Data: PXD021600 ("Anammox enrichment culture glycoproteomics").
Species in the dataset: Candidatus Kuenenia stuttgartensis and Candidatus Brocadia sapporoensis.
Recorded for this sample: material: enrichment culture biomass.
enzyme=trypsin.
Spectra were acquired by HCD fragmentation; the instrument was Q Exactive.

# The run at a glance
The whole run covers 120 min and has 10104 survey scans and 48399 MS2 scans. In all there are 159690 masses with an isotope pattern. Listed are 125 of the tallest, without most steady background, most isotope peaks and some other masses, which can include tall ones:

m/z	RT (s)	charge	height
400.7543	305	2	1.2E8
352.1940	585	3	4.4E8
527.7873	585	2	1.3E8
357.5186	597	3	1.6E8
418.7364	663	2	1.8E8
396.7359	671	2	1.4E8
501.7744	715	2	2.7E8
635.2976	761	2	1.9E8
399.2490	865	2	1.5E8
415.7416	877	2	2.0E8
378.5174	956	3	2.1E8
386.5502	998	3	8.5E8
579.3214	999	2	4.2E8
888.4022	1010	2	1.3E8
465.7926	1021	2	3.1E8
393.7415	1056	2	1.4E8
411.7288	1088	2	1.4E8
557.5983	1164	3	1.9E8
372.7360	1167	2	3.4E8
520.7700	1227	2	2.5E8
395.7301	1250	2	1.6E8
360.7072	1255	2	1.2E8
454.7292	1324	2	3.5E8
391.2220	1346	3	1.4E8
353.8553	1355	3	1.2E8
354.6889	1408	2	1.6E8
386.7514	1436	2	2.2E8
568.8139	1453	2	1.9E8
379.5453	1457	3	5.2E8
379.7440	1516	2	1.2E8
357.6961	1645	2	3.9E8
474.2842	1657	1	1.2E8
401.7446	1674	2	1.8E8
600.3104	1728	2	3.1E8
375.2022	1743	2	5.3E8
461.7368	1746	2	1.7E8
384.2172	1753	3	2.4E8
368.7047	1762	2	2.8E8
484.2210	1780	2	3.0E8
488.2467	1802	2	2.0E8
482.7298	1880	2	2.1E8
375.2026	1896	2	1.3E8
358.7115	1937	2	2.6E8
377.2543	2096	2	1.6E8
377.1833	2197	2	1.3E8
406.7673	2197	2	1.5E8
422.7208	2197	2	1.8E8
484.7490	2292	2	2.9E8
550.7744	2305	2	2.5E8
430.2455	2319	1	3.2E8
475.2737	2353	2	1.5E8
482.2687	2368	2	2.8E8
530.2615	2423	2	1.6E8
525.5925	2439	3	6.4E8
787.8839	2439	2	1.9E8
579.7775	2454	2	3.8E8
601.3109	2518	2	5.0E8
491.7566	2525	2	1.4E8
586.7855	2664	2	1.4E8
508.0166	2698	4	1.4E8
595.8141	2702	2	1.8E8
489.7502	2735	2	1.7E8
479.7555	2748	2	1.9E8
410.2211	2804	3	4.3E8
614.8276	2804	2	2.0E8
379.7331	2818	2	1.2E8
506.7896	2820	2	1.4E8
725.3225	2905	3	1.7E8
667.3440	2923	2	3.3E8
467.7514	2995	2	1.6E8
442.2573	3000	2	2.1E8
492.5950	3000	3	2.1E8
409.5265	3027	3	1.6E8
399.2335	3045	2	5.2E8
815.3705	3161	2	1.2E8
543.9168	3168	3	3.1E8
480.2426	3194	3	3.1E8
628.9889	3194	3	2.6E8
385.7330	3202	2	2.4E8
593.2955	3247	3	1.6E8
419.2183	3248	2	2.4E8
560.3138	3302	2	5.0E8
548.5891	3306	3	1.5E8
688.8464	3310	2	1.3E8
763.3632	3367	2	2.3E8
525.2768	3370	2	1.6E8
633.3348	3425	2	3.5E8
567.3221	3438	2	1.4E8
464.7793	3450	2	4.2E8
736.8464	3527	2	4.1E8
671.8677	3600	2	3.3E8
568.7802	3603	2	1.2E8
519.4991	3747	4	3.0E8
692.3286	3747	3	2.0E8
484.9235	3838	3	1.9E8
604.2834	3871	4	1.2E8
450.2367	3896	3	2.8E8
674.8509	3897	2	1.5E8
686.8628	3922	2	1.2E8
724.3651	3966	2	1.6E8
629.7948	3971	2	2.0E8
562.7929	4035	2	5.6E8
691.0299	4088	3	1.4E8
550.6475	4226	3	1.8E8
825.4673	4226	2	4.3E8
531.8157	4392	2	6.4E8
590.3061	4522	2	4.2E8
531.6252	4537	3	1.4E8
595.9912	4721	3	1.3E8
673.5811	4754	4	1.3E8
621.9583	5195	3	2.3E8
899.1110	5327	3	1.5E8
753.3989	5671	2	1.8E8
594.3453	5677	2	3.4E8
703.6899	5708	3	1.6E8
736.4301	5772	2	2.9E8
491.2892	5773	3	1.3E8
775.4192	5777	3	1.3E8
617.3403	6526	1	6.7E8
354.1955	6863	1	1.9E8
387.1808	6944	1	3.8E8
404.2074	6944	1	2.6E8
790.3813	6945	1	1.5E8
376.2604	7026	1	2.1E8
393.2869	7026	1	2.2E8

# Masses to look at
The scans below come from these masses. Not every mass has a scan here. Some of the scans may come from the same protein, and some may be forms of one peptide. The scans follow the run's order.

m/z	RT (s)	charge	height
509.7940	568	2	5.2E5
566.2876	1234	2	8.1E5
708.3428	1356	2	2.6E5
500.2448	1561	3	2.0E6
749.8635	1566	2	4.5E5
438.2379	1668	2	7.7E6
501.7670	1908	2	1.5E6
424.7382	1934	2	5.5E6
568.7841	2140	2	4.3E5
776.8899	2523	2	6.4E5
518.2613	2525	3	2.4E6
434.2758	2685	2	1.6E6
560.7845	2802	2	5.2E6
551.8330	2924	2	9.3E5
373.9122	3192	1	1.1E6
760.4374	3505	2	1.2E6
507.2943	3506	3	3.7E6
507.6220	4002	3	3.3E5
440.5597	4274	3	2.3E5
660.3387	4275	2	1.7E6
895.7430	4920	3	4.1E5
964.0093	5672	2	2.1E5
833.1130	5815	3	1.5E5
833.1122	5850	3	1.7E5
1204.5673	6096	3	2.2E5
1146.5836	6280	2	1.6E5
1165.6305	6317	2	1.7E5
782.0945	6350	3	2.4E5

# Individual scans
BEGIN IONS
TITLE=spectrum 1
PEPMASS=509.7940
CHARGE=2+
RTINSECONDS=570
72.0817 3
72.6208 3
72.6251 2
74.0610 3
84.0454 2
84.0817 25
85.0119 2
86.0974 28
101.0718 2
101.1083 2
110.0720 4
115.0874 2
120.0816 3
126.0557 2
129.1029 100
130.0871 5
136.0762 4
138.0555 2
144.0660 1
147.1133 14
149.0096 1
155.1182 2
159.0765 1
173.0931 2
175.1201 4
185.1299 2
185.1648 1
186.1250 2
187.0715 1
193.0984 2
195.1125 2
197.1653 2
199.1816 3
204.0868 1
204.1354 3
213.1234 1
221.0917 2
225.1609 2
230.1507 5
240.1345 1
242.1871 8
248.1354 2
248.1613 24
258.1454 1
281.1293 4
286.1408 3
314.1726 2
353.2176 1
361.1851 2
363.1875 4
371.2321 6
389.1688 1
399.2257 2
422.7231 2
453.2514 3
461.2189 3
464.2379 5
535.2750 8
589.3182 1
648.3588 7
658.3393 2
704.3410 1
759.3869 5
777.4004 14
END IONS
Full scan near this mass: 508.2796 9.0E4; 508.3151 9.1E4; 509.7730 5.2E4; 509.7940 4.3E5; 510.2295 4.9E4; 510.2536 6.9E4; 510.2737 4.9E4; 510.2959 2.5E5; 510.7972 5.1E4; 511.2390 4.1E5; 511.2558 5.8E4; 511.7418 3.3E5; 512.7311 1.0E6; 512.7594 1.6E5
Sequences that fit:
1) LKEIATDTK 0.99
Source protein: Methyl-accepting chemotaxis protein-like protein (mcp, Q1PXN8, Kuenenia stuttgartiensis)
Interpreted peaks:
74.0610,imm(T)
84.0454,imm(E-H2O)
84.0817,imm(K-NH3)
86.0974,imm(L/I)
101.1083,imm(K)
129.1029,y1-H2O
130.0871,y1-NH3
147.1133,y1
225.1609,b2-NH3
230.1507,y2-H2O
242.1871,b2
248.1613,y2
314.1726,int EIA
353.2176,b3-H2O
363.1875,y3
371.2321,b3
389.1688,int ATDT
453.2514,y8^2
464.2379,y4
535.2750,y5
648.3588,y6
759.3869,y7-H2O
777.4004,y7

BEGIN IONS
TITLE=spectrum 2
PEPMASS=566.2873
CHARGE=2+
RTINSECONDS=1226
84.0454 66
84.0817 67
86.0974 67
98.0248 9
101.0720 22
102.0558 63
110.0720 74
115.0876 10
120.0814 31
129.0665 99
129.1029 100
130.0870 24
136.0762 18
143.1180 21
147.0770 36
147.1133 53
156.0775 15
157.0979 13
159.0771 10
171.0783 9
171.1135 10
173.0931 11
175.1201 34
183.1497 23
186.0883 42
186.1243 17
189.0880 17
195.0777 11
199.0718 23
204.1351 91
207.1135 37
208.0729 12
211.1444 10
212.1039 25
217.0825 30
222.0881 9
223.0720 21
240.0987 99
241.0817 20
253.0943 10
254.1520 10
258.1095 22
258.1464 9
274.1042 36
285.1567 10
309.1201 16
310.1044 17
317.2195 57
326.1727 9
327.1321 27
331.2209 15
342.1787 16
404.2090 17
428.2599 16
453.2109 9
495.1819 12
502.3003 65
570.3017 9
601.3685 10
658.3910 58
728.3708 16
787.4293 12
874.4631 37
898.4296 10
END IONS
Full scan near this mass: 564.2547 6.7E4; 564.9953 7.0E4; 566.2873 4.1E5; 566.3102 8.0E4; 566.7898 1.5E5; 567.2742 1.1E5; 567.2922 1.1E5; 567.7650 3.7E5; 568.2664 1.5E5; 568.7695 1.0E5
Sequences that fit:
1) EQSEGVGQIGK 0.99
Source protein: Methyl-accepting chemotaxis protein-like protein (mcp, Q1PXN8, Kuenenia stuttgartiensis)
Interpreted peaks:
84.0454,imm(E-H2O)
84.0817,imm(K-NH3)
86.0974,imm(L/I)
101.0720,imm(Q)
102.0558,a1
129.1029,y1-H2O
130.0870,y1-NH3
147.1133,y1
186.1243,y2-H2O
204.1351,y2
240.0987,b2-H2O
241.0817,b2-NH3
258.1095,b2
274.1042,int SEG
285.1567,int VGQ
317.2195,y3
327.1321,b3-H2O
342.1787,int GVGQ
502.3003,y5
601.3685,y6
658.3910,y7
787.4293,y8
874.4631,y9

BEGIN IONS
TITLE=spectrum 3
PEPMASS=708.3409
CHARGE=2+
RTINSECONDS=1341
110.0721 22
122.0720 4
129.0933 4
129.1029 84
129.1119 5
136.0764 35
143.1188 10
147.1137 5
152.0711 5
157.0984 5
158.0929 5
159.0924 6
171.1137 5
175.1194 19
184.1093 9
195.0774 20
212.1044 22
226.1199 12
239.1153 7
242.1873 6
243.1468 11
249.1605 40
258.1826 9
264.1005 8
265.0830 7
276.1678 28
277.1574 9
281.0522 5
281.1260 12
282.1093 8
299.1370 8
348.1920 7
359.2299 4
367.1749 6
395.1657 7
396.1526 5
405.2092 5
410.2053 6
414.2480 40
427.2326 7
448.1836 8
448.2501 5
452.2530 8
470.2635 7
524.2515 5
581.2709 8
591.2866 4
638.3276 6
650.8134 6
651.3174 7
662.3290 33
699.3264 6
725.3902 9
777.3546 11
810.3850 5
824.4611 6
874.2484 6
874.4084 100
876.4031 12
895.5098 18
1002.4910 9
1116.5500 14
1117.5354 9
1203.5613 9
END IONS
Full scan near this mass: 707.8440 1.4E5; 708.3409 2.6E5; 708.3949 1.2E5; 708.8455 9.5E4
Sequences that fit:
1) NPSNKPDAWETR as its M+1 isotope 0.99
Source protein: Methyl-accepting chemotaxis protein-like protein (mcp, Q1PXN8, Kuenenia stuttgartiensis)
Interpreted peaks:
158.0929,y1-NH3
159.0924,imm(W)
175.1194,y1
184.1093,a2
195.0774,b2-NH3
212.1044,b2
243.1468,int NK
276.1678,y2
281.1260,b3-H2O
282.1093,b3-NH3
299.1370,b3
395.1657,b4-H2O
396.1526,b4-NH3
405.2092,y3
427.2326,int PSNK
524.2515,b5-NH3
591.2866,y4
638.3276,b6
650.8134,y11^2
651.3174,y11^2 isotope
662.3290,y5
699.3264,p-NH3^2
777.3546,y6
874.4084,y7
1002.4910,y8
1116.5500,y9
1203.5613,y10

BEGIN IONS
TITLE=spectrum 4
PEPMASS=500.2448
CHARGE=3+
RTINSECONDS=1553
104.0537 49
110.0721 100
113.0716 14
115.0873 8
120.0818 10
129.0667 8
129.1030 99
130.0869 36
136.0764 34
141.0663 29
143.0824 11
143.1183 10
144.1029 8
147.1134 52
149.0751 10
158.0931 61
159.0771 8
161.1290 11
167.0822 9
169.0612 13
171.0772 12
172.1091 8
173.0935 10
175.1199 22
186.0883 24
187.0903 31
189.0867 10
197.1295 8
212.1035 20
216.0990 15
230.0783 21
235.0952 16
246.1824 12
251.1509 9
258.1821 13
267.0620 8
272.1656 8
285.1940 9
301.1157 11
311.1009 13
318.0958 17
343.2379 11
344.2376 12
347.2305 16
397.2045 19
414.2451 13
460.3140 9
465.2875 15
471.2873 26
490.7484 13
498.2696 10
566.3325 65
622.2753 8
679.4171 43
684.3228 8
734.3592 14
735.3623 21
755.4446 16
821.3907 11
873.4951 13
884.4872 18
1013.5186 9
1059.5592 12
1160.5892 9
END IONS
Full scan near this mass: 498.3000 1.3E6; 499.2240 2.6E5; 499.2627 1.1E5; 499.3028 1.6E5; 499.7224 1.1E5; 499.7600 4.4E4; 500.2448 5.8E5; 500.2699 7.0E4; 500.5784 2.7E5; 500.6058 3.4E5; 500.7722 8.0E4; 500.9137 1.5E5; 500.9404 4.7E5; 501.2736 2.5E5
Sequences that fit:
1) NADNAEEASHLTVK 0.99
Source protein: Methyl-accepting chemotaxis protein-like protein (mcp, Q1PXN8, Kuenenia stuttgartiensis)
Interpreted peaks:
110.0721,imm(H)
129.1030,y1-H2O
130.0869,y1-NH3
147.1134,y1
158.0931,a2
169.0612,b2-NH3
186.0883,b2
246.1824,y2
301.1157,b3
347.2305,y3
460.3140,y4
684.3228,y13-NH3^2
755.4446,y7
884.4872,y8

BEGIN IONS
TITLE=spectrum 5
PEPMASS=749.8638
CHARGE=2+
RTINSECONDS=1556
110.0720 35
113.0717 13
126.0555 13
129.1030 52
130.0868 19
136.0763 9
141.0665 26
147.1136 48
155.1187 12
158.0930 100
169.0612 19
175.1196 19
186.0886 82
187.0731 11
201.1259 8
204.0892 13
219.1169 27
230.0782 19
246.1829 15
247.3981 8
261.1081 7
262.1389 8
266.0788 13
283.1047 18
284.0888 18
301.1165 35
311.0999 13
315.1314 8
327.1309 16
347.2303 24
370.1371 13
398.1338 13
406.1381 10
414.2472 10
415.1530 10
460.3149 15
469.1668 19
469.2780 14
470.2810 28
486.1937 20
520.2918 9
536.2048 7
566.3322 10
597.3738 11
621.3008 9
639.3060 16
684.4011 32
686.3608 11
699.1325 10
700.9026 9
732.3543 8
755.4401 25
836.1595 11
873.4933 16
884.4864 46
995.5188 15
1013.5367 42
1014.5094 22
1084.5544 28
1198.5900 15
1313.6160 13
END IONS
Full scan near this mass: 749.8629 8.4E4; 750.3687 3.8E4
Same neutral mass as scan 4, at another charge and at about the same time. Shared peaks include scan 4's b2, b3, y1, y2, y3, y4, y7 and y8.
Sequences that fit:
1) NADNAEEASHLTVK 0.99
Source protein: Methyl-accepting chemotaxis protein-like protein (mcp, Q1PXN8, Kuenenia stuttgartiensis)
Interpreted peaks:
110.0720,imm(H)
129.1030,y1-H2O
130.0868,y1-NH3
147.1136,y1
158.0930,a2
169.0612,b2-NH3
186.0886,b2
187.0731,int AD
201.1259,int TV
230.0782,int DN
246.1829,y2
283.1047,b3-H2O
284.0888,b3-NH3
301.1165,b3
315.1314,int NAE
347.2303,y3
398.1338,b4-NH3
415.1530,b4
460.3149,y4
469.1668,b5-NH3
486.1937,b5
597.3738,y5
684.4011,y6
755.4401,y7
884.4864,y8
995.5188,y9-H2O
1013.5367,y9
1084.5544,y10
1198.5900,y11
1313.6160,y12

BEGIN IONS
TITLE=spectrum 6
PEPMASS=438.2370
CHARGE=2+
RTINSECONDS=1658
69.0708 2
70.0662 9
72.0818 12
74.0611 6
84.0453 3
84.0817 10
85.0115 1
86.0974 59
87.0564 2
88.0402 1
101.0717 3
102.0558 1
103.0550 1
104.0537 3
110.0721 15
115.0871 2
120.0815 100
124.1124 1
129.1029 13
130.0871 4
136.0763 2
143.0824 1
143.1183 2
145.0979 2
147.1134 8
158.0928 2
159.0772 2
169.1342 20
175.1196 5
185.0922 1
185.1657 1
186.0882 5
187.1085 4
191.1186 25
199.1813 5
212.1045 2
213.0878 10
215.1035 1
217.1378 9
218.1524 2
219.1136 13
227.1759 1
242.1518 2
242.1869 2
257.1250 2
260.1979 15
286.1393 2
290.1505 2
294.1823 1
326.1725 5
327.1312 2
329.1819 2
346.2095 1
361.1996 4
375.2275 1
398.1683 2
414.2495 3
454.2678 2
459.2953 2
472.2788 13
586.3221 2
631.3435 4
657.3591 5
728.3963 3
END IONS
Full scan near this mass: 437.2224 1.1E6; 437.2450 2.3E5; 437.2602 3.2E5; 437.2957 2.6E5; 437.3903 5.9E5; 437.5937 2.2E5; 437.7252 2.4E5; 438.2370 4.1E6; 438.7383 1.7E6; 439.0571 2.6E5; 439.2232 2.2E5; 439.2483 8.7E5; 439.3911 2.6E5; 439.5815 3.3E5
Sequences that fit:
1) FAANPDLK 0.99
Source protein: Methyl-accepting chemotaxis protein-like protein (mcp, Q1PXN8, Kuenenia stuttgartiensis)
Interpreted peaks:
70.0662,imm(P)
84.0817,imm(K-NH3)
86.0974,imm(L/I)
87.0564,imm(N)
88.0402,imm(D)
115.0871,int AA-CO
120.0815,imm(F)
129.1029,y1-H2O
130.0871,y1-NH3
143.0824,int AA
147.1134,y1
158.0928,int AN-CO
185.0922,int PD-CO
186.0882,int AN
191.1186,a2
212.1045,int NP
213.0878,int PD
219.1136,b2
242.1869,y2-H2O
257.1250,int AAN
260.1979,y2
290.1505,b3
326.1725,int PDL
327.1312,int NPD
329.1819,y6^2
375.2275,y3
398.1683,int ANPD
454.2678,y4-H2O
472.2788,y4
586.3221,y5
657.3591,y6
728.3963,y7

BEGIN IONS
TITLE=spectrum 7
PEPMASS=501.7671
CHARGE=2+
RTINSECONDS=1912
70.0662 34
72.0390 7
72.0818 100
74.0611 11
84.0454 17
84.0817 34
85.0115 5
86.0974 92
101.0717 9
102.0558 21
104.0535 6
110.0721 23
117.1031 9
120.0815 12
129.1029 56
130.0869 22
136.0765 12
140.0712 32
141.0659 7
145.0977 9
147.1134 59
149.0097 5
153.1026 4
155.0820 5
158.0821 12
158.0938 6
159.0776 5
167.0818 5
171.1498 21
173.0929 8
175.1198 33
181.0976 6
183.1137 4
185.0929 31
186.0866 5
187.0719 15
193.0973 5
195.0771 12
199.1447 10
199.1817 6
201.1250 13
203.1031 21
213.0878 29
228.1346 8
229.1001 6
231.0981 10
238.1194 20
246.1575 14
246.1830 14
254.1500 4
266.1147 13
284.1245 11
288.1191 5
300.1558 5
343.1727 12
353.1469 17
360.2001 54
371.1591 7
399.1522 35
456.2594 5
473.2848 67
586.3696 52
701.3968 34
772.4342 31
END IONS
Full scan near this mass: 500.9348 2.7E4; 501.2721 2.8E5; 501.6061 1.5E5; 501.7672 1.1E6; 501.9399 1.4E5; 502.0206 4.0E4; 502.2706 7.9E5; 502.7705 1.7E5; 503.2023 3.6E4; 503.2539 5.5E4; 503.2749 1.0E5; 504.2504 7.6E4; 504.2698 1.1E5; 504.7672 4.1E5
Sequences that fit:
1) ETADLINAR 0.99
Source protein: Methyl-accepting chemotaxis protein-like protein (mcp, Q1PXN8, Kuenenia stuttgartiensis)
Interpreted peaks:
74.0611,imm(T)
84.0454,imm(E-H2O)
86.0974,imm(L/I)
102.0558,a1
145.0977,int TA-CO
155.0820,int TA-H2O
158.0938,y1-NH3
159.0776,int AD-CO
173.0929,int TA
175.1198,y1
186.0866,int NA
187.0719,int AD
203.1031,a2
213.0878,b2-H2O
228.1346,int IN
231.0981,b2
246.1575,y2
284.1245,b3-H2O
288.1191,int TAD
300.1558,int ADL
343.1727,y3-NH3
360.2001,y3
399.1522,b4-H2O
456.2594,y4-NH3
473.2848,y4
586.3696,y5
701.3968,y6
772.4342,y7

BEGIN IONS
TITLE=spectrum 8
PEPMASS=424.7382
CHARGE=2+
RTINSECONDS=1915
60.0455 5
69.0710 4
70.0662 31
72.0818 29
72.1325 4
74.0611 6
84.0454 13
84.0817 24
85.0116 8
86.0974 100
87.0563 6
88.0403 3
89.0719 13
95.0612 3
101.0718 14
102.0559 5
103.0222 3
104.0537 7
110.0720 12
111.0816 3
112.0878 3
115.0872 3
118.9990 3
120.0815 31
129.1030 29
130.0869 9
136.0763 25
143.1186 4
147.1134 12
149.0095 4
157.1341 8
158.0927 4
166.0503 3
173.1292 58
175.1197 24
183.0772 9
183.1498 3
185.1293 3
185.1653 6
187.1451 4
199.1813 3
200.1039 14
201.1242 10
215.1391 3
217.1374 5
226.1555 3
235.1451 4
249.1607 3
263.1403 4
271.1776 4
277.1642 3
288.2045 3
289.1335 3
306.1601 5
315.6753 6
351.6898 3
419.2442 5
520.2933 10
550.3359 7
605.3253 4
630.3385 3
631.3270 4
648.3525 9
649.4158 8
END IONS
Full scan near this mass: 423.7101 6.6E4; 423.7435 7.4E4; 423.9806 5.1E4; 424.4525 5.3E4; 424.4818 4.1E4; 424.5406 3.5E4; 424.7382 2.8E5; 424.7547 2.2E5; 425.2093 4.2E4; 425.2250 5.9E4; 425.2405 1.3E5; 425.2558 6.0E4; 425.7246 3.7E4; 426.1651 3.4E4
Sequences that fit:
1) SLQTIMR 0.98
Source protein: Methyl-accepting chemotaxis protein-like protein (mcp, Q1PXN8, Kuenenia stuttgartiensis)
Interpreted peaks:
60.0455,a1
74.0611,imm(T)
84.0454,imm(Q-NH3)
86.0974,imm(L/I)
101.0718,imm(Q)
104.0537,imm(M)
112.0878,imm(R-NH3)
158.0927,y1-NH3
173.1292,a2
175.1197,y1
201.1242,b2
289.1335,y2-NH3
306.1601,y2
315.6753,y5-H2O^2
419.2442,y3
520.2933,y4
630.3385,y5-H2O
631.3270,y5-NH3
648.3525,y5

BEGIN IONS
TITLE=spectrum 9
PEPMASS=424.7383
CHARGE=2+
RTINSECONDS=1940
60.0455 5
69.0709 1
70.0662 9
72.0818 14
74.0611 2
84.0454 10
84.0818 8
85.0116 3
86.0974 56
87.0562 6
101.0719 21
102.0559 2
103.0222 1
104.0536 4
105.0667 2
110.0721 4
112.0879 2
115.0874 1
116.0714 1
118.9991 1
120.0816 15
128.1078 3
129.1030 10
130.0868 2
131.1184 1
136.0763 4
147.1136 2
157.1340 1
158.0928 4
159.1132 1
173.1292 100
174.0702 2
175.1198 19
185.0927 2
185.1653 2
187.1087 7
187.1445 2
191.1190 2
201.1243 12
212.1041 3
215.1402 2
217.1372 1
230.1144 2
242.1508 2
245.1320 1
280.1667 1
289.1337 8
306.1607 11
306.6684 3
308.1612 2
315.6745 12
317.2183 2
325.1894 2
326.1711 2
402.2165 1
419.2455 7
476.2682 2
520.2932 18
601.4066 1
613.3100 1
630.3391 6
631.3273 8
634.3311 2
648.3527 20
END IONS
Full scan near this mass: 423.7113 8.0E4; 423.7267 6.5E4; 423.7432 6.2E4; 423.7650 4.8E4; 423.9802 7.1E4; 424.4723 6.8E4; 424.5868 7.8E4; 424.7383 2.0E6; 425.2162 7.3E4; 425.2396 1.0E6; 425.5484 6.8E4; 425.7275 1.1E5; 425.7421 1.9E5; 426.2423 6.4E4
The same precursor as scan 8 and at about the same time. The peaks in common include that scan's b2, y1, y2, y3, y4 and y5.
Sequences that fit:
1) SLQTIMR 0.99
Source protein: Methyl-accepting chemotaxis protein-like protein (mcp, Q1PXN8, Kuenenia stuttgartiensis)
Interpreted peaks:
60.0455,a1
74.0611,imm(T)
84.0454,imm(Q-NH3)
86.0974,imm(L/I)
101.0719,imm(Q)
104.0536,imm(M)
112.0879,imm(R-NH3)
158.0928,y1-NH3
173.1292,a2
175.1198,y1
187.1445,int TI-CO
201.1243,b2
212.1041,int QT-H2O
215.1402,int TI
217.1372,int IM-CO
230.1144,int QT
242.1508,int LQ
245.1320,int IM
289.1337,y2-NH3
306.1607,y2
315.6745,y5-H2O^2
402.2165,y3-NH3
419.2455,y3
520.2932,y4
630.3391,y5-H2O
631.3273,y5-NH3
648.3527,y5

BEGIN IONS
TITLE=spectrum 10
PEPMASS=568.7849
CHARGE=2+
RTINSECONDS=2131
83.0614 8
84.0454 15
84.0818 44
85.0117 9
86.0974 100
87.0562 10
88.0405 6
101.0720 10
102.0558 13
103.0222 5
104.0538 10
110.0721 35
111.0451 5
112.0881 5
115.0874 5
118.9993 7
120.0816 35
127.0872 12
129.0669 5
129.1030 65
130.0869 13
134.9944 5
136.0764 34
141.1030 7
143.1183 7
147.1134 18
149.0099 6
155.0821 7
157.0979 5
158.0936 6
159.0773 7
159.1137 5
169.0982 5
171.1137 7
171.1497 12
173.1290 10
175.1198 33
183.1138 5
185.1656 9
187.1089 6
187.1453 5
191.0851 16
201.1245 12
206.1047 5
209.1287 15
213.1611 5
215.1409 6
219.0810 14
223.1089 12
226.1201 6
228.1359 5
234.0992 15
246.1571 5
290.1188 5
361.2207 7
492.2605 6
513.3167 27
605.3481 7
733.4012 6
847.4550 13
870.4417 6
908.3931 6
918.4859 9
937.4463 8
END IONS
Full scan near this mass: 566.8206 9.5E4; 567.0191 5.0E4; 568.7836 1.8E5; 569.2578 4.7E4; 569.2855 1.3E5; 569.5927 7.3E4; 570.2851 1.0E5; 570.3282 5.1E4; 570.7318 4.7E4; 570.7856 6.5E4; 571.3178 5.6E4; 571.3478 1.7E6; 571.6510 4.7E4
Sequences that fit:
1) M(+15.99)AANQLMSVR 0.99
Source protein: Methyl-accepting chemotaxis protein-like protein (mcp, Q1PXN8, Kuenenia stuttgartiensis)
Interpreted peaks:
84.0454,imm(Q-NH3)
86.0974,imm(L/I)
87.0562,imm(N)
101.0720,imm(Q)
104.0538,imm(M)
112.0881,imm(R-NH3)
155.0821,b2-CH4SO
158.0936,y1-NH3
175.1198,y1
191.0851,a2
219.0810,b2
226.1201,b3-CH4SO
290.1188,b3
361.2207,y3
492.2605,y4
605.3481,y5
733.4012,y6
847.4550,y7
918.4859,y8

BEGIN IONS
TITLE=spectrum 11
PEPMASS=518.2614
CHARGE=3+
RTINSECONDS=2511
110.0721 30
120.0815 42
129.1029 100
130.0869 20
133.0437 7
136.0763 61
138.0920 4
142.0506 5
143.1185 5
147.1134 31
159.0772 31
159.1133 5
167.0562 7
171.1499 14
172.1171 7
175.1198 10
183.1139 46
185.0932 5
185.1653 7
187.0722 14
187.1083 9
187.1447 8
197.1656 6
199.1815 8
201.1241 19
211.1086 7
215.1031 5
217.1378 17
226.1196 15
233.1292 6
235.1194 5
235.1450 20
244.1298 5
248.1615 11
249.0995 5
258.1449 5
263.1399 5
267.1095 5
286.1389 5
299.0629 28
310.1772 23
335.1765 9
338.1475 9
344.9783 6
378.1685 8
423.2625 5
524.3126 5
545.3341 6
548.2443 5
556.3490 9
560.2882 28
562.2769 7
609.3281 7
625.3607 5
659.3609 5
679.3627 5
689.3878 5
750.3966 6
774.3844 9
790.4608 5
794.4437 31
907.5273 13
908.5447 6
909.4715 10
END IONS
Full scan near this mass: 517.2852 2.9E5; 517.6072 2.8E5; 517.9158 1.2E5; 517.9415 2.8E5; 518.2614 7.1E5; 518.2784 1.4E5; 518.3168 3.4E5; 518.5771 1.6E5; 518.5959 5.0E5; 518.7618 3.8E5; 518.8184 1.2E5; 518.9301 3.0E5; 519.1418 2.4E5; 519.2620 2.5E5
Sequences that fit:
1) EVAEHFSQTTIYK 0.90
Source protein: Methyl-accepting chemotaxis protein-like protein (mcp, Q1PXN8, Kuenenia stuttgartiensis)
Interpreted peaks:
110.0721,imm(H)
120.0815,imm(F)
129.1029,y1-H2O
130.0869,y1-NH3
136.0763,imm(Y)
147.1134,y1
201.1241,a2
211.1086,b2-H2O
310.1772,y2
338.1475,int AEH
423.2625,y3
524.3126,y4
548.2443,b5-H2O
625.3607,y5
Apparently also in the isolation window: VYDVPQMGK [z=2] - b2 263.1399, y3 335.1765, b3 378.1685, y5 560.2882, y6 659.3609, y7 774.3844

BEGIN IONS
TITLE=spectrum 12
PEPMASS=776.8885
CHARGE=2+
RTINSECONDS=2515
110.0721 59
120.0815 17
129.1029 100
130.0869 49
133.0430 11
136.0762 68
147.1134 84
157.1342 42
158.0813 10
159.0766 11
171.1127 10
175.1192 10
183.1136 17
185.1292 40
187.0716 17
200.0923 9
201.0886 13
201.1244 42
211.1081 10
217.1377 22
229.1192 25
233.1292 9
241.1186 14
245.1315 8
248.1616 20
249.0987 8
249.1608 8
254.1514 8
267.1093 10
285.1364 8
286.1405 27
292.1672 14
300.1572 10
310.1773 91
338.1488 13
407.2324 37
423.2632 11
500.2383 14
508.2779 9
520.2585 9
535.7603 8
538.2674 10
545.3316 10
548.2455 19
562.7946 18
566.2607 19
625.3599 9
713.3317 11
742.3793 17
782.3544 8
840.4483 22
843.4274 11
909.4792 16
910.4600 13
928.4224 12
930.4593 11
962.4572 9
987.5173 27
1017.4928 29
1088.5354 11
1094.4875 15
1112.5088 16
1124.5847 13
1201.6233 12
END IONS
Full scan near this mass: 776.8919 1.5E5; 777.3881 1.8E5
The same neutral mass as scan 11, in a different charge state and at about the same time. The peaks in common include scan 11's y1, y2, y3 and y5.
Sequences that fit:
1) EVAEHFSQTTIYK 0.99
Source protein: Methyl-accepting chemotaxis protein-like protein (mcp, Q1PXN8, Kuenenia stuttgartiensis)
Interpreted peaks:
110.0721,imm(H)
120.0815,imm(F)
129.1029,y1-H2O
130.0869,y1-NH3
136.0762,imm(Y)
147.1134,y1
171.1127,int VA
201.0886,int AE
201.1244,a2
211.1081,b2-H2O
229.1192,b2
249.0987,int EH-H2O
267.1093,int EH
285.1364,int HF
292.1672,y2-H2O
300.1572,b3
310.1773,y2
338.1488,int AEH
423.2632,y3
538.2674,a5
548.2455,b5-H2O
562.7946,y9^2
566.2607,b5
625.3599,y5
713.3317,b6
782.3544,b7-H2O
840.4483,y7
928.4224,b8
987.5173,y8
1112.5088,b10-H2O
1124.5847,y9

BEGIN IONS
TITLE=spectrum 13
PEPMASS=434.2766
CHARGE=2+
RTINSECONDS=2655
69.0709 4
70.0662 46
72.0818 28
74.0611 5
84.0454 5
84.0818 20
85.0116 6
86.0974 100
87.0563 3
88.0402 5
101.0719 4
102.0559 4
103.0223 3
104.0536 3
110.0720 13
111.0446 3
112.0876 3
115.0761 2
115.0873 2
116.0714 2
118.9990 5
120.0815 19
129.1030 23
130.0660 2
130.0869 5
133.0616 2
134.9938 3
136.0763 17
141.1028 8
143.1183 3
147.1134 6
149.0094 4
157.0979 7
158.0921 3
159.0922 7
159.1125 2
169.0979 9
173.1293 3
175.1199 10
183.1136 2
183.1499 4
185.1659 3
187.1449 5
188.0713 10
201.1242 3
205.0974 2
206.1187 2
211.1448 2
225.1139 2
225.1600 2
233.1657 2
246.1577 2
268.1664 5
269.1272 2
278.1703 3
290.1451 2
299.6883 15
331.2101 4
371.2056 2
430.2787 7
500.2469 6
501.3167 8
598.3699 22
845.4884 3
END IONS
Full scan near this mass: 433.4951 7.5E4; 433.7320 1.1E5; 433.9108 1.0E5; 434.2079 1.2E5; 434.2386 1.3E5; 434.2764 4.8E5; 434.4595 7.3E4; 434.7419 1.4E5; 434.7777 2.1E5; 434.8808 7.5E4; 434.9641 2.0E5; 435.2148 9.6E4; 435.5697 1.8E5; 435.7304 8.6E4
Sequences that fit:
1) GVIPAVVGR 0.99
Source protein: Methyl-accepting chemotaxis protein-like protein (mcp, Q1PXN8, Kuenenia stuttgartiensis)
Interpreted peaks:
70.0662,imm(P)
72.0818,imm(V)
86.0974,imm(L/I)
112.0876,imm(R-NH3)
129.1030,a2
141.1028,int PA-CO
157.0979,b2
158.0921,y1-NH3
169.0979,int PA
175.1199,y1
183.1499,int IP-CO
211.1448,int IP
268.1664,int PAV
299.6883,y6^2
331.2101,y3
430.2787,y4
501.3167,y5
598.3699,y6

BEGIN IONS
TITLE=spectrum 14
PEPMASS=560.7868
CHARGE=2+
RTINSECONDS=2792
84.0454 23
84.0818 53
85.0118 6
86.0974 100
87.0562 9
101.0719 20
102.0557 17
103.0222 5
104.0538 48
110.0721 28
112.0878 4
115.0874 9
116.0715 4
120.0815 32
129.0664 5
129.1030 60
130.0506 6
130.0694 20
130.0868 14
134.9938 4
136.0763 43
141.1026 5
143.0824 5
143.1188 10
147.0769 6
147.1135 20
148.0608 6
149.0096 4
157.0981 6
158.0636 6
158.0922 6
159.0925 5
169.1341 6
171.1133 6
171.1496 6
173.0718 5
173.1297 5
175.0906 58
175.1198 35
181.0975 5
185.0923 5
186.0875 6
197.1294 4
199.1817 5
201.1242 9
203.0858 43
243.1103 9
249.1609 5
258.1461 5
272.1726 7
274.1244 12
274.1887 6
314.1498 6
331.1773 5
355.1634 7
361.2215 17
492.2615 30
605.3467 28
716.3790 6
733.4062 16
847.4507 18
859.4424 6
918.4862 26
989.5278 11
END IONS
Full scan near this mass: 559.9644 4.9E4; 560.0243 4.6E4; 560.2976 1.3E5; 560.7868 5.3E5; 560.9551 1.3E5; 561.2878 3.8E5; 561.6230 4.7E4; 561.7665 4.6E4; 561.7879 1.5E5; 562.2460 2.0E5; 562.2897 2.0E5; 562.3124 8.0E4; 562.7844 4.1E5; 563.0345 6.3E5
Against scan 10, this peptide measures about 16.00 Da lighter. Recurring here: that scan's y1, y3, y4, y5, y6, y7 and y8. Shifted by that mass: that scan's b2 to 203.0858, b3 to 274.1244.
Sequences that fit:
1) MAANQLMSVR 0.99
Source protein: Methyl-accepting chemotaxis protein-like protein (mcp, Q1PXN8, Kuenenia stuttgartiensis)
Interpreted peaks:
84.0454,imm(Q-NH3)
86.0974,imm(L/I)
87.0562,imm(N)
101.0719,imm(Q)
104.0538,imm(M)
112.0878,imm(R-NH3)
115.0874,int AA-CO
143.0824,int AA
158.0922,y1-NH3
175.0906,a2
175.1198,y1
186.0875,int AN
203.0858,b2
243.1103,int NQ
274.1244,b3
274.1887,y2
314.1498,int ANQ
361.2215,y3
492.2615,y4
605.3467,y5
716.3790,y6-NH3
733.4062,y6
847.4507,y7
918.4862,y8
989.5278,y9

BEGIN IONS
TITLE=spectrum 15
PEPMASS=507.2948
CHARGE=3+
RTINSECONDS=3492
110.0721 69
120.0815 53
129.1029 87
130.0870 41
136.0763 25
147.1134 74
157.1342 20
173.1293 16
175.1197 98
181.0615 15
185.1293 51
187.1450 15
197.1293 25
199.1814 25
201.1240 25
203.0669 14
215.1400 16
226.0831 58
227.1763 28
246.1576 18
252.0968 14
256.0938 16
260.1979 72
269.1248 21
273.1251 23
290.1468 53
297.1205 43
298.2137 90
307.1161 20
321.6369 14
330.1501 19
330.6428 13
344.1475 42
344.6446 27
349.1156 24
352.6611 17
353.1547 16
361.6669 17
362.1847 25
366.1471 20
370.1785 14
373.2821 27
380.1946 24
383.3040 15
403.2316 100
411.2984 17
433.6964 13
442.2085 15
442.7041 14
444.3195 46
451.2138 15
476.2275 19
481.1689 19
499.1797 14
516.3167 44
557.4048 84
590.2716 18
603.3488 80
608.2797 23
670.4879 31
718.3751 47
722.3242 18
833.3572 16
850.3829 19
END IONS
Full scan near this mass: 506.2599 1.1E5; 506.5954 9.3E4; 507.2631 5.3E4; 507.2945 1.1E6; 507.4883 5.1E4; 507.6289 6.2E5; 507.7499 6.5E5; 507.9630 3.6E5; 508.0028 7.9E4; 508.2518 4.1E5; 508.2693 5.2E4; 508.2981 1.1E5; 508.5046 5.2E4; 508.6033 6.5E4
Sequences that fit:
1) ELHGGNNQILAIIK 0.99
Source protein: Methyl-accepting chemotaxis protein-like protein (mcp, Q1PXN8, Kuenenia stuttgartiensis)
Interpreted peaks:
110.0721,imm(H)
129.1029,y1-H2O
130.0870,y1-NH3
147.1134,y1
187.1450,y3^2
215.1400,a2
260.1979,y2
298.2137,int ILA
352.6611,b7-H2O^2
353.1547,b7-NH3^2
361.6669,b7^2
362.1847,b3-H2O
373.2821,y3
380.1946,b3
411.2984,int ILAI
444.3195,y4
476.2275,b5-H2O
557.4048,y5
590.2716,b6-H2O
608.2797,b6
670.4879,y6
722.3242,b7
833.3572,b8-NH3
850.3829,b8

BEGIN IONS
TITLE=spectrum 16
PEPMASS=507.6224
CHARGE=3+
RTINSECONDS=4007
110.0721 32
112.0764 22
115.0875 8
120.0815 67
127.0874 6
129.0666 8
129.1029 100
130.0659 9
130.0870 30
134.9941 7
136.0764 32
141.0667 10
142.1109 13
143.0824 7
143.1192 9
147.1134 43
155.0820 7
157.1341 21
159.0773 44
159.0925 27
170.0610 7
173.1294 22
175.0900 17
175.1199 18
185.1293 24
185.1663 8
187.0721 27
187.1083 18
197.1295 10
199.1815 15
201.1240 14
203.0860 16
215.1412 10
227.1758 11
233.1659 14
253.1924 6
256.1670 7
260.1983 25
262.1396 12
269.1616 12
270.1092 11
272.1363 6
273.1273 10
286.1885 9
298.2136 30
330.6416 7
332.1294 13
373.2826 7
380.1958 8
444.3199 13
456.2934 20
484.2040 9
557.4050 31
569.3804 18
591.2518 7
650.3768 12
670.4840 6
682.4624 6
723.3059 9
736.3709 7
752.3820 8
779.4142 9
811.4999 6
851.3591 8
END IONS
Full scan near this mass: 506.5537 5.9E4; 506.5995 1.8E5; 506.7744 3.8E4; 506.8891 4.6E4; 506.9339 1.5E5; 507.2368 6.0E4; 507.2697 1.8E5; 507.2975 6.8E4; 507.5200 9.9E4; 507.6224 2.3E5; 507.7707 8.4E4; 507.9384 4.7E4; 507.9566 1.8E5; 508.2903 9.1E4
Relative to scan 15, the neutral mass is about 0.98 Da heavier. The peaks in common include that scan's b3, y1, y2, y3, y4, y5 and y6. Moved by the same mass: that scan's b7 to 723.3059.
Sequences that fit:
1) ELHGGN(+0.98)NQILAIIK 0.65
2) ELHGGNN(+0.98)QILAIIK 0.30
Source protein: Methyl-accepting chemotaxis protein-like protein (mcp, Q1PXN8, Kuenenia stuttgartiensis)
Interpreted peaks for the first candidate:
110.0721,imm(H)
129.1029,y1-H2O
130.0870,y1-NH3
147.1134,y1
215.1412,a2
260.1983,y2
298.2136,int ILA
373.2826,y3
380.1958,b3
444.3199,y4
557.4050,y5
591.2518,b6-H2O
670.4840,y6
723.3059,b7

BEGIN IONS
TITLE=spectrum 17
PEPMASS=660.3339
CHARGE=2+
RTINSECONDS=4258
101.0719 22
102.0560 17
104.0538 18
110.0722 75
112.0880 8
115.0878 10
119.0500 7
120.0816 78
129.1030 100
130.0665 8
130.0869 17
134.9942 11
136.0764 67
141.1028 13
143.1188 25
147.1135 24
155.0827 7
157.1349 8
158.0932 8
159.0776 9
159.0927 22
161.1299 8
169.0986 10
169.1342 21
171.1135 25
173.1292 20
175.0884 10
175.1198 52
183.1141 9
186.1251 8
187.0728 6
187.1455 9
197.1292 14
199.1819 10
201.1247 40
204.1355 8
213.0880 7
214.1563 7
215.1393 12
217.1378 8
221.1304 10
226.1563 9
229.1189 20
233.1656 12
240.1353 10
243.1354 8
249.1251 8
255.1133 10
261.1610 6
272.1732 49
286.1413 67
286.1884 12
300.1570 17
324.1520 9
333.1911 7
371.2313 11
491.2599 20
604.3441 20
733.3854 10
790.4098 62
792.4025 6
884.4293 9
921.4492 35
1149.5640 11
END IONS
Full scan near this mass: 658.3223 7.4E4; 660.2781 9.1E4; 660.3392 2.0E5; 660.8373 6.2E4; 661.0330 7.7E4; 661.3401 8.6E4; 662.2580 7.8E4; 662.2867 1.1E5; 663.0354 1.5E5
Sequences that fit:
1) VADLMGEISAASR 0.90
Source protein: Methyl-accepting chemotaxis protein-like protein (mcp, Q1PXN8, Kuenenia stuttgartiensis)
Interpreted peaks:
102.0560,imm(E)
104.0538,imm(M)
112.0880,imm(R-NH3)
143.1188,a2
158.0932,y1-NH3
171.1135,b2
175.1198,y1
286.1413,b3
300.1570,int ADL
333.1911,y3
491.2599,y5
604.3441,y6
733.3854,y7
790.4098,y8
921.4492,y9
1149.5640,y11

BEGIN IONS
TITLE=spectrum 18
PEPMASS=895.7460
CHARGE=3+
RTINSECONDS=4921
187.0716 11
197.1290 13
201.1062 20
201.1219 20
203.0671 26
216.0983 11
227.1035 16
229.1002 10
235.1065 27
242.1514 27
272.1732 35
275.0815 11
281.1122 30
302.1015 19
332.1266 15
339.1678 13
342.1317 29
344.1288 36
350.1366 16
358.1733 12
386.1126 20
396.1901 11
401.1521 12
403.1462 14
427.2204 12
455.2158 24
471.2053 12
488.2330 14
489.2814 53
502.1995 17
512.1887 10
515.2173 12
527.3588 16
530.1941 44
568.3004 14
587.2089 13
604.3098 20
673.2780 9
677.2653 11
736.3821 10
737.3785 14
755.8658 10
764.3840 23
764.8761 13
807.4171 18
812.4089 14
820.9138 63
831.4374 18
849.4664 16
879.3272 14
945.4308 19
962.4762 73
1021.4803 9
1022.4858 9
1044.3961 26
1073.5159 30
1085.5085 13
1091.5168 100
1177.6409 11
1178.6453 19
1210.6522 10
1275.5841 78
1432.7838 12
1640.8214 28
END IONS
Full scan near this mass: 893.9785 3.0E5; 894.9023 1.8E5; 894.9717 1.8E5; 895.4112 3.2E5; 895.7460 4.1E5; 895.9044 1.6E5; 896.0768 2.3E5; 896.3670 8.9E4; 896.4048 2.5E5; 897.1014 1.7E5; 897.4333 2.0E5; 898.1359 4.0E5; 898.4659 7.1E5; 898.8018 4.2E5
Sequences that fit:
1) KNDEGESGKKPEDIIPMDGEFSDF as its M+1 isotope 0.90
Source protein: Methyl-accepting chemotaxis protein-like protein (mcp, Q1PXN8, Kuenenia stuttgartiensis)
Interpreted peaks:
235.1065,b4-H2O^2
281.1122,y2
302.1015,int DEG
342.1317,int PED
344.1288,int PMD
350.1366,y3-H2O
358.1733,b3
401.1521,int PMDG
403.1462,int EGES
455.2158,int PEDI
515.2173,y4
530.1941,int PMDGE
568.3004,int PEDII
673.2780,b6
677.2653,int PMDGEF
755.8658,b14-NH3^2
812.4089,b15-NH3^2
820.9138,b15^2
945.4308,b9
1044.3961,y9
1073.5159,b10
1085.5085,b20^2
1640.8214,b15

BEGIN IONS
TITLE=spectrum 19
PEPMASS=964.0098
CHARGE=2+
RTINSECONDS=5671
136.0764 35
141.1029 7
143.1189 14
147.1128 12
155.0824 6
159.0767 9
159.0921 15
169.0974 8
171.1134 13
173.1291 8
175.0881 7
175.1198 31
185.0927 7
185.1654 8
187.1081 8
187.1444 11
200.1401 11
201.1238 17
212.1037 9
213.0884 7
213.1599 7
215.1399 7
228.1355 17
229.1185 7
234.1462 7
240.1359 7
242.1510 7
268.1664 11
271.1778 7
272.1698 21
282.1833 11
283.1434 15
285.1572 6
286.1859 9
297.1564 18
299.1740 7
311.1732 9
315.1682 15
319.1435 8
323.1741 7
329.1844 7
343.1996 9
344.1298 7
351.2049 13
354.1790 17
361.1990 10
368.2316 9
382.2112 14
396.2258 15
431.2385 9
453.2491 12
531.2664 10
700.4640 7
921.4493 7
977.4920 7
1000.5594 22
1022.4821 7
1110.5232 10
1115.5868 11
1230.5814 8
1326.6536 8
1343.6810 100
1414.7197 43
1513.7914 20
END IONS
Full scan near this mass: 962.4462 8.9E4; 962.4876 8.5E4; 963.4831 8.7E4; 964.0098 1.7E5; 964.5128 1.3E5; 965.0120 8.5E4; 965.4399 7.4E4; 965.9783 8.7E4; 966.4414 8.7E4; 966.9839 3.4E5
Sequences that fit:
1) GGISVVAPMDSINAAIAANR 0.90
Source protein: Methyl-accepting chemotaxis protein-like protein (mcp, Q1PXN8, Kuenenia stuttgartiensis)
Interpreted peaks:
175.1198,y1
200.1401,a3
228.1355,b3
268.1664,int VAP
297.1564,b4-H2O
299.1740,int INA
315.1682,b4
344.1298,int PMD
396.2258,b5-H2O
431.2385,y4
1000.5594,y10
1115.5868,y11
1326.6536,y13-NH3
1343.6810,y13
1414.7197,y14
1513.7914,y15

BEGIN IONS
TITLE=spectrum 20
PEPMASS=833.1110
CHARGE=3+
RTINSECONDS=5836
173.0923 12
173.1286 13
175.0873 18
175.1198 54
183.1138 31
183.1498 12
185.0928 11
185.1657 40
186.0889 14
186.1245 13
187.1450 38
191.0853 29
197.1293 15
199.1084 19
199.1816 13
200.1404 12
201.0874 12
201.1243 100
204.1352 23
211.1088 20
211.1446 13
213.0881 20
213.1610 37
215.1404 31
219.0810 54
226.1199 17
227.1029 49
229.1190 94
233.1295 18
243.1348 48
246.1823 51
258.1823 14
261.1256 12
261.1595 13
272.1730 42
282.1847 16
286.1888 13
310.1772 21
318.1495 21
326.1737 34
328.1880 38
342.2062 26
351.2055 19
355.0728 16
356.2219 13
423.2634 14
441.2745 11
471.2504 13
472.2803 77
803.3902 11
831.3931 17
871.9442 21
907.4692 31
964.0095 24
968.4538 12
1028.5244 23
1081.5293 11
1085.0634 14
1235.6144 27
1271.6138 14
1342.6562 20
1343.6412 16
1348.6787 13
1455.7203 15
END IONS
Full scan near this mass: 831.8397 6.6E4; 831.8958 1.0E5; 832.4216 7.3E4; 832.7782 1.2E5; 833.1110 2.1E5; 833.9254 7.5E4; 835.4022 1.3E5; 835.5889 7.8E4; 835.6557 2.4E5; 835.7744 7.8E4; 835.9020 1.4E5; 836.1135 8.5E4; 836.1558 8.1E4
Sequences that fit:
1) EVVLELAAQVGGIREEAMEPEVK as its M+1 isotope 0.90
Source protein: Methyl-accepting chemotaxis protein-like protein (mcp, Q1PXN8, Kuenenia stuttgartiensis)
Interpreted peaks:
201.1243,a2
211.1088,b2-H2O
229.1190,b2
246.1823,y2
310.1772,b3-H2O
326.1737,int PEV
328.1880,b3
342.2062,int VLE
356.2219,int LEL
423.2634,b4-H2O
441.2745,b4
472.2803,y4
803.3902,y7
871.9442,y16^2
907.4692,y17^2
964.0095,y18^2
1028.5244,y19^2
1085.0634,y20^2

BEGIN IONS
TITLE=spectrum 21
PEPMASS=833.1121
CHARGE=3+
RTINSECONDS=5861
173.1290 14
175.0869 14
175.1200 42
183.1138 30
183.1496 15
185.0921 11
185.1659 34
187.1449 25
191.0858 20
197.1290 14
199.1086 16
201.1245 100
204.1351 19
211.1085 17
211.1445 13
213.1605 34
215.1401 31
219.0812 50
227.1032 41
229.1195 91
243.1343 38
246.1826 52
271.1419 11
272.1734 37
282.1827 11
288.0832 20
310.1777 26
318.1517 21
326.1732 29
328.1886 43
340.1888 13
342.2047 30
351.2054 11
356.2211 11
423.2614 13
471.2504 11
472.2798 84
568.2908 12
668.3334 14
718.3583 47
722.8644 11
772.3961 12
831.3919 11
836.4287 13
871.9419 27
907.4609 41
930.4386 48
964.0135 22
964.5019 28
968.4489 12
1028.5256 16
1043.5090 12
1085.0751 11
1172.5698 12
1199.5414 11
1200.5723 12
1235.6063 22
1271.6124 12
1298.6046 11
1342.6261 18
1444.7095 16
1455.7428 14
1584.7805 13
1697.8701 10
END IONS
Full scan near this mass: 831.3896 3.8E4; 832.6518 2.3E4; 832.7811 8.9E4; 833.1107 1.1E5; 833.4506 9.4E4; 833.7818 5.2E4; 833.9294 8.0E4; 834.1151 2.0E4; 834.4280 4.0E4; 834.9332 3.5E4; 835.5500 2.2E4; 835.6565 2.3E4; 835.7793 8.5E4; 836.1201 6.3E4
Sequences that fit:
1) EVVLELAAQVGGIREEAMEPEVK as its M+1 isotope 0.99
Source protein: Methyl-accepting chemotaxis protein-like protein (mcp, Q1PXN8, Kuenenia stuttgartiensis)
Interpreted peaks:
201.1245,a2
211.1085,b2-H2O
229.1195,b2
246.1826,y2
271.1419,int AAQ
310.1777,b3-H2O
326.1732,int PEV
328.1886,b3
342.2047,int VLE
356.2211,int LEL
423.2614,b4-H2O
472.2798,y4
722.8644,y13^2
772.3961,y14^2
836.4287,y15^2
871.9419,y16^2
907.4609,y17^2
964.0135,y18^2
1028.5256,y19^2
1085.0751,y20^2
1200.5723,y10-NH3
1444.7095,y13

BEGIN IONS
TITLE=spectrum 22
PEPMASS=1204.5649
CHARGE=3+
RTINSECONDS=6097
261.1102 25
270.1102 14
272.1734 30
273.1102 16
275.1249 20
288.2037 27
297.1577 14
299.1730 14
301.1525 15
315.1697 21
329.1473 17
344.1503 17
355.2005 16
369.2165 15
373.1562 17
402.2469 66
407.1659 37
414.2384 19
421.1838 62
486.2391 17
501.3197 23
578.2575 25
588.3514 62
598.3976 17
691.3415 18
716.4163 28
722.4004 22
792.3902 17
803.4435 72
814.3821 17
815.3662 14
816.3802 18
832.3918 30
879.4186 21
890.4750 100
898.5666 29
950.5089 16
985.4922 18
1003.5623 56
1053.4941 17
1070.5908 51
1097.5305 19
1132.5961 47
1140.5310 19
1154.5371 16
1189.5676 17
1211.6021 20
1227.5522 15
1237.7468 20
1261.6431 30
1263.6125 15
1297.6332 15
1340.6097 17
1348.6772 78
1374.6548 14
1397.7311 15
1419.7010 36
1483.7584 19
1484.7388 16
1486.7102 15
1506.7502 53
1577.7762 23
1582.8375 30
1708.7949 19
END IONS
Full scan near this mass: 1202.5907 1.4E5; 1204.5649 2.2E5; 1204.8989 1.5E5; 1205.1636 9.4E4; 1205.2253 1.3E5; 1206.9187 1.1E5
Sequences that fit:
1) AMTSIDNVTQQNAANAEQM(+15.99)ASASEELSSQSVNLR 0.99
Source protein: Methyl-accepting chemotaxis protein-like protein (mcp, Q1PXN8, Kuenenia stuttgartiensis)
Interpreted peaks:
288.2037,y2
297.1577,int NVT-H2O
301.1525,int SVN
315.1697,int NVT
329.1473,int DNV
373.1562,b4-H2O
402.2469,y3
414.2384,int SVNL
486.2391,b5-H2O
501.3197,y4
588.3514,y5
716.4163,y6
803.4435,y7
814.3821,b8-H2O
815.3662,b8-NH3
832.3918,b8
890.4750,y8
1003.5623,y9
1132.5961,y10
1189.5676,b11
1261.6431,y11
1348.6772,y12
1374.6548,b13
1419.7010,y13
1506.7502,y14
1577.7762,y15

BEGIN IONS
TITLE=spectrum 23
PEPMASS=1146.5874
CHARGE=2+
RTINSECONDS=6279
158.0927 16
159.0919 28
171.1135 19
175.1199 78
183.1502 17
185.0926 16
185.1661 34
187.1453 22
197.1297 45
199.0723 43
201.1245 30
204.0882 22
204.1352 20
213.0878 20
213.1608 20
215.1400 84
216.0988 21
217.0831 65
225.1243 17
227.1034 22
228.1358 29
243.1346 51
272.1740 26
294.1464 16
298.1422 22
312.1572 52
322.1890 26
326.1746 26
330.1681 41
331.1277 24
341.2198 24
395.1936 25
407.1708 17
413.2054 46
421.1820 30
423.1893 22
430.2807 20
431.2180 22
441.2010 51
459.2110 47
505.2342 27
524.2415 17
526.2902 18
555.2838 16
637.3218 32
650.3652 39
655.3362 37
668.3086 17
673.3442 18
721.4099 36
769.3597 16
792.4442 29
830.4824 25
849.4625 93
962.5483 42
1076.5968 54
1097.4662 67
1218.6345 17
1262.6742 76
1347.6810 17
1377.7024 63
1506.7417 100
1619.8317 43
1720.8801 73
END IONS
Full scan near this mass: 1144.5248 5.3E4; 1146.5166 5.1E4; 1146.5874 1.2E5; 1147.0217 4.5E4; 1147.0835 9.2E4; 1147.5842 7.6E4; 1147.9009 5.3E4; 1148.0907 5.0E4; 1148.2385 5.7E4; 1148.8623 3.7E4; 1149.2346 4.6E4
Sequences that fit:
1) EISEITIEDWNLGAASQIFR 0.99
Source protein: Methyl-accepting chemotaxis protein-like protein (mcp, Q1PXN8, Kuenenia stuttgartiensis)
Interpreted peaks:
158.0927,y1-NH3
159.0919,imm(W)
171.1135,int LG
175.1199,y1
199.0723,int SE-H2O
201.1245,int IS
215.1400,a2
216.0988,int SQ
217.0831,int SE
225.1243,b2-H2O
228.1358,int NL
243.1346,b2
312.1572,b3-H2O
322.1890,y2
330.1681,b3
431.2180,a4
441.2010,b4-H2O
459.2110,b4
650.3652,y5
655.3362,b6-H2O
673.3442,b6
721.4099,y6
792.4442,y7
849.4625,y8
962.5483,y9
1076.5968,y10
1262.6742,y11
1377.7024,y12
1506.7417,y13
1619.8317,y14
1720.8801,y15

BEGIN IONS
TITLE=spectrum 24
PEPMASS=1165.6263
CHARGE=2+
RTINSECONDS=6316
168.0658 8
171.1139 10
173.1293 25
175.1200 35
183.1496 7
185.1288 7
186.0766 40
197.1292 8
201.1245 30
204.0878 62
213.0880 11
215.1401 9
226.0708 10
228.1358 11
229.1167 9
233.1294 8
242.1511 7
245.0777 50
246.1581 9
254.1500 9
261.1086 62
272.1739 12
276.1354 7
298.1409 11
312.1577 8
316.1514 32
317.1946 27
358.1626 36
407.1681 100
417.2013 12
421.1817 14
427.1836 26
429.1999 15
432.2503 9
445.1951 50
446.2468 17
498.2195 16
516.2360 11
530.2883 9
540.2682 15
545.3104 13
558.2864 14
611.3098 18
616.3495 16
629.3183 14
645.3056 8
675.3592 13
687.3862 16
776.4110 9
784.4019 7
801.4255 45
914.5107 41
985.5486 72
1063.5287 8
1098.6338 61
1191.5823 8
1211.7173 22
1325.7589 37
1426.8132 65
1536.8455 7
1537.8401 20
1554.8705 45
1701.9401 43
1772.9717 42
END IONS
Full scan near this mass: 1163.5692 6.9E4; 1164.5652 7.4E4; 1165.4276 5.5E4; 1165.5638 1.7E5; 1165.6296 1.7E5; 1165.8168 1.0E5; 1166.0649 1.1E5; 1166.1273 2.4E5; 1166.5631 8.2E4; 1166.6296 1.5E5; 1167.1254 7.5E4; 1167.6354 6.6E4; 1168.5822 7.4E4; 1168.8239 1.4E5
Sequences that fit:
1) SIDEIAFQTNLLALNAAVEAAR 0.99
Source protein: Methyl-accepting chemotaxis protein-like protein (mcp, Q1PXN8, Kuenenia stuttgartiensis)
Interpreted peaks:
171.1139,int AV
173.1293,a2
175.1200,y1
185.1288,int IA
201.1245,b2
228.1358,int NL
242.1511,int AAV
245.0777,int DE
246.1581,y2
276.1354,int FQ
298.1409,b3-H2O
316.1514,b3
317.1946,y3
358.1626,int IDE
417.2013,a4
427.1836,b4-H2O
429.1999,int DEIA
445.1951,b4
540.2682,b5-H2O
545.3104,y5
611.3098,b6-H2O
616.3495,y6
629.3183,b6
687.3862,y7
784.4019,y8-NH3
801.4255,y8
914.5107,y9
985.5486,y10
1098.6338,y11
1211.7173,y12
1325.7589,y13
1426.8132,y14
1536.8455,y15-H2O
1537.8401,y15-NH3
1554.8705,y15
1701.9401,y16
1772.9717,y17

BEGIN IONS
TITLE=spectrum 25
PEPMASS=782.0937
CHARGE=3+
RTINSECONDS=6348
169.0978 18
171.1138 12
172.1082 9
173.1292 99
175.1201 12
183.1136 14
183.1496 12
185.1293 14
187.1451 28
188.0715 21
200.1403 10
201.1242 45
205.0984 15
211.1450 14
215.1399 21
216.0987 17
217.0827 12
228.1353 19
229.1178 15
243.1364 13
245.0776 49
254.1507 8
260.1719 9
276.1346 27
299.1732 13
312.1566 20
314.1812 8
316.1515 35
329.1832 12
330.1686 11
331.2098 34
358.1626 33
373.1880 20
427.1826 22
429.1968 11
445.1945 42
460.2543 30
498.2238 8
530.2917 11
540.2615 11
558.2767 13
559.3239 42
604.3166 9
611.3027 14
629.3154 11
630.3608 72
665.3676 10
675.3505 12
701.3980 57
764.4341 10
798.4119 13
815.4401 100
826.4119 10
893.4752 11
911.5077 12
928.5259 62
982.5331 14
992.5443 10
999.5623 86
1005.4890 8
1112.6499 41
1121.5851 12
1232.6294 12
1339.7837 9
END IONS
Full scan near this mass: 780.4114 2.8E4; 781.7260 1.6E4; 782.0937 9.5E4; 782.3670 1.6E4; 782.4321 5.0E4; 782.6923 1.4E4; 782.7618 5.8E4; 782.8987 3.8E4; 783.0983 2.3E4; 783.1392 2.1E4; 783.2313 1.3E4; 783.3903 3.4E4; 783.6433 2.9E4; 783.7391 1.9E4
Relative to scan 24, this peptide measures about 14.02 Da heavier. The peaks in common include that scan's b2, b3, b4 and b6. Shifted by that mass: that scan's y2 to 260.1719, y3 to 331.2098, y5 to 559.3239, y6 to 630.3608, y7 to 701.3980.
Sequences that fit:
1) SIDEIAFQTNLLALNAAVEAAR(+14.02) 0.70
2) SIDEIAFQTNLLALNAAVE(+14.02)AAR 0.05
Source protein: Methyl-accepting chemotaxis protein-like protein (mcp, Q1PXN8, Kuenenia stuttgartiensis), if the peptide is right
Interpreted peaks for the first candidate:
171.1138,int AV
172.1082,y1-NH3
173.1292,a2
183.1136,b2-H2O
185.1293,int IA
200.1403,int NL-CO
201.1242,b2
215.1399,int EI-CO
216.0987,int TN
217.0827,int DE-CO
228.1353,int NL
229.1178,int ID
243.1364,int EI
245.0776,int DE
260.1719,y2
276.1346,int FQ
299.1732,int ALN
314.1812,y3-NH3
316.1515,b3
329.1832,int TNL
331.2098,y3
358.1626,int IDE
427.1826,b4-H2O
429.1968,int DEIA
445.1945,b4
460.2543,y4
540.2615,b5-H2O
558.2767,b5
559.3239,y5
611.3027,b6-H2O
629.3154,b6
630.3608,y6
701.3980,y7
798.4119,y8-NH3
815.4401,y8
911.5077,y9-NH3
928.5259,y9
982.5331,y10-NH3
999.5623,y10
1005.4890,b9
1112.6499,y11
1232.6294,b11
1339.7837,y13

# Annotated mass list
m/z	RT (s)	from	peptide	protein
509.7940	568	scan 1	LKEIATDTK	mcp
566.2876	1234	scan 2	EQSEGVGQIGK	mcp
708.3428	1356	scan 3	NPSNKPDAWETR as its M+1 isotope	mcp
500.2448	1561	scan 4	NADNAEEASHLTVK	mcp
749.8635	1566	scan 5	NADNAEEASHLTVK	mcp
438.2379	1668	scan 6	FAANPDLK	mcp
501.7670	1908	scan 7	ETADLINAR	mcp
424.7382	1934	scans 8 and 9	SLQTIMR	mcp
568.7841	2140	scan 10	M(+15.99)AANQLMSVR	mcp
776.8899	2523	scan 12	EVAEHFSQTTIYK	mcp
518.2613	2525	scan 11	EVAEHFSQTTIYK	mcp
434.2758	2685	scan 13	GVIPAVVGR	mcp
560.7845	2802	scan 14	MAANQLMSVR	mcp
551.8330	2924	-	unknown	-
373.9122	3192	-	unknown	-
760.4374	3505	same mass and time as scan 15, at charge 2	ELHGGNNQILAIIK	mcp
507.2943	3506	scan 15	ELHGGNNQILAIIK	mcp
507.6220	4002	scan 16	ELHGGN(+0.98)NQILAIIK (site uncertain)	mcp
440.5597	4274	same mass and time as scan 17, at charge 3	VADLMGEISAASR	mcp
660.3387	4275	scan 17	VADLMGEISAASR	mcp
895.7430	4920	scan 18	KNDEGESGKKPEDIIPMDGEFSDF as its M+1 isotope	mcp
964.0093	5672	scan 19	GGISVVAPMDSINAAIAANR	mcp
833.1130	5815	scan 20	EVVLELAAQVGGIREEAMEPEVK as its M+1 isotope	mcp
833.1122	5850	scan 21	EVVLELAAQVGGIREEAMEPEVK as its M+1 isotope	mcp
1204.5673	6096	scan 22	AMTSIDNVTQQNAANAEQM(+15.99)ASASEELSSQSVNLR	mcp
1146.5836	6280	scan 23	EISEITIEDWNLGAASQIFR	mcp
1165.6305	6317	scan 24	SIDEIAFQTNLLALNAAVEAAR	mcp
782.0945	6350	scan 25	SIDEIAFQTNLLALNAAVEAAR(+14.02) (uncertain)	mcp, if the peptide is right

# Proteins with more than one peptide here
- Scans 1, 2, 3, 4, 5, 6, 7, 8, 9, 10, 11, 12, 13, 14, 15, 16, 17, 18, 19, 20, 21, 22, 23 and 24: 18 peptides of Methyl-accepting chemotaxis protein-like protein (mcp, Q1PXN8, Kuenenia stuttgartiensis). These scans cover residues 62-71, 93-114, 124-135, 140-167, 211-230, 315-328, 342-384, 412-420, 438-446, 448-528 and 561-584 of its 584 residues. Scan 25 may belong here too.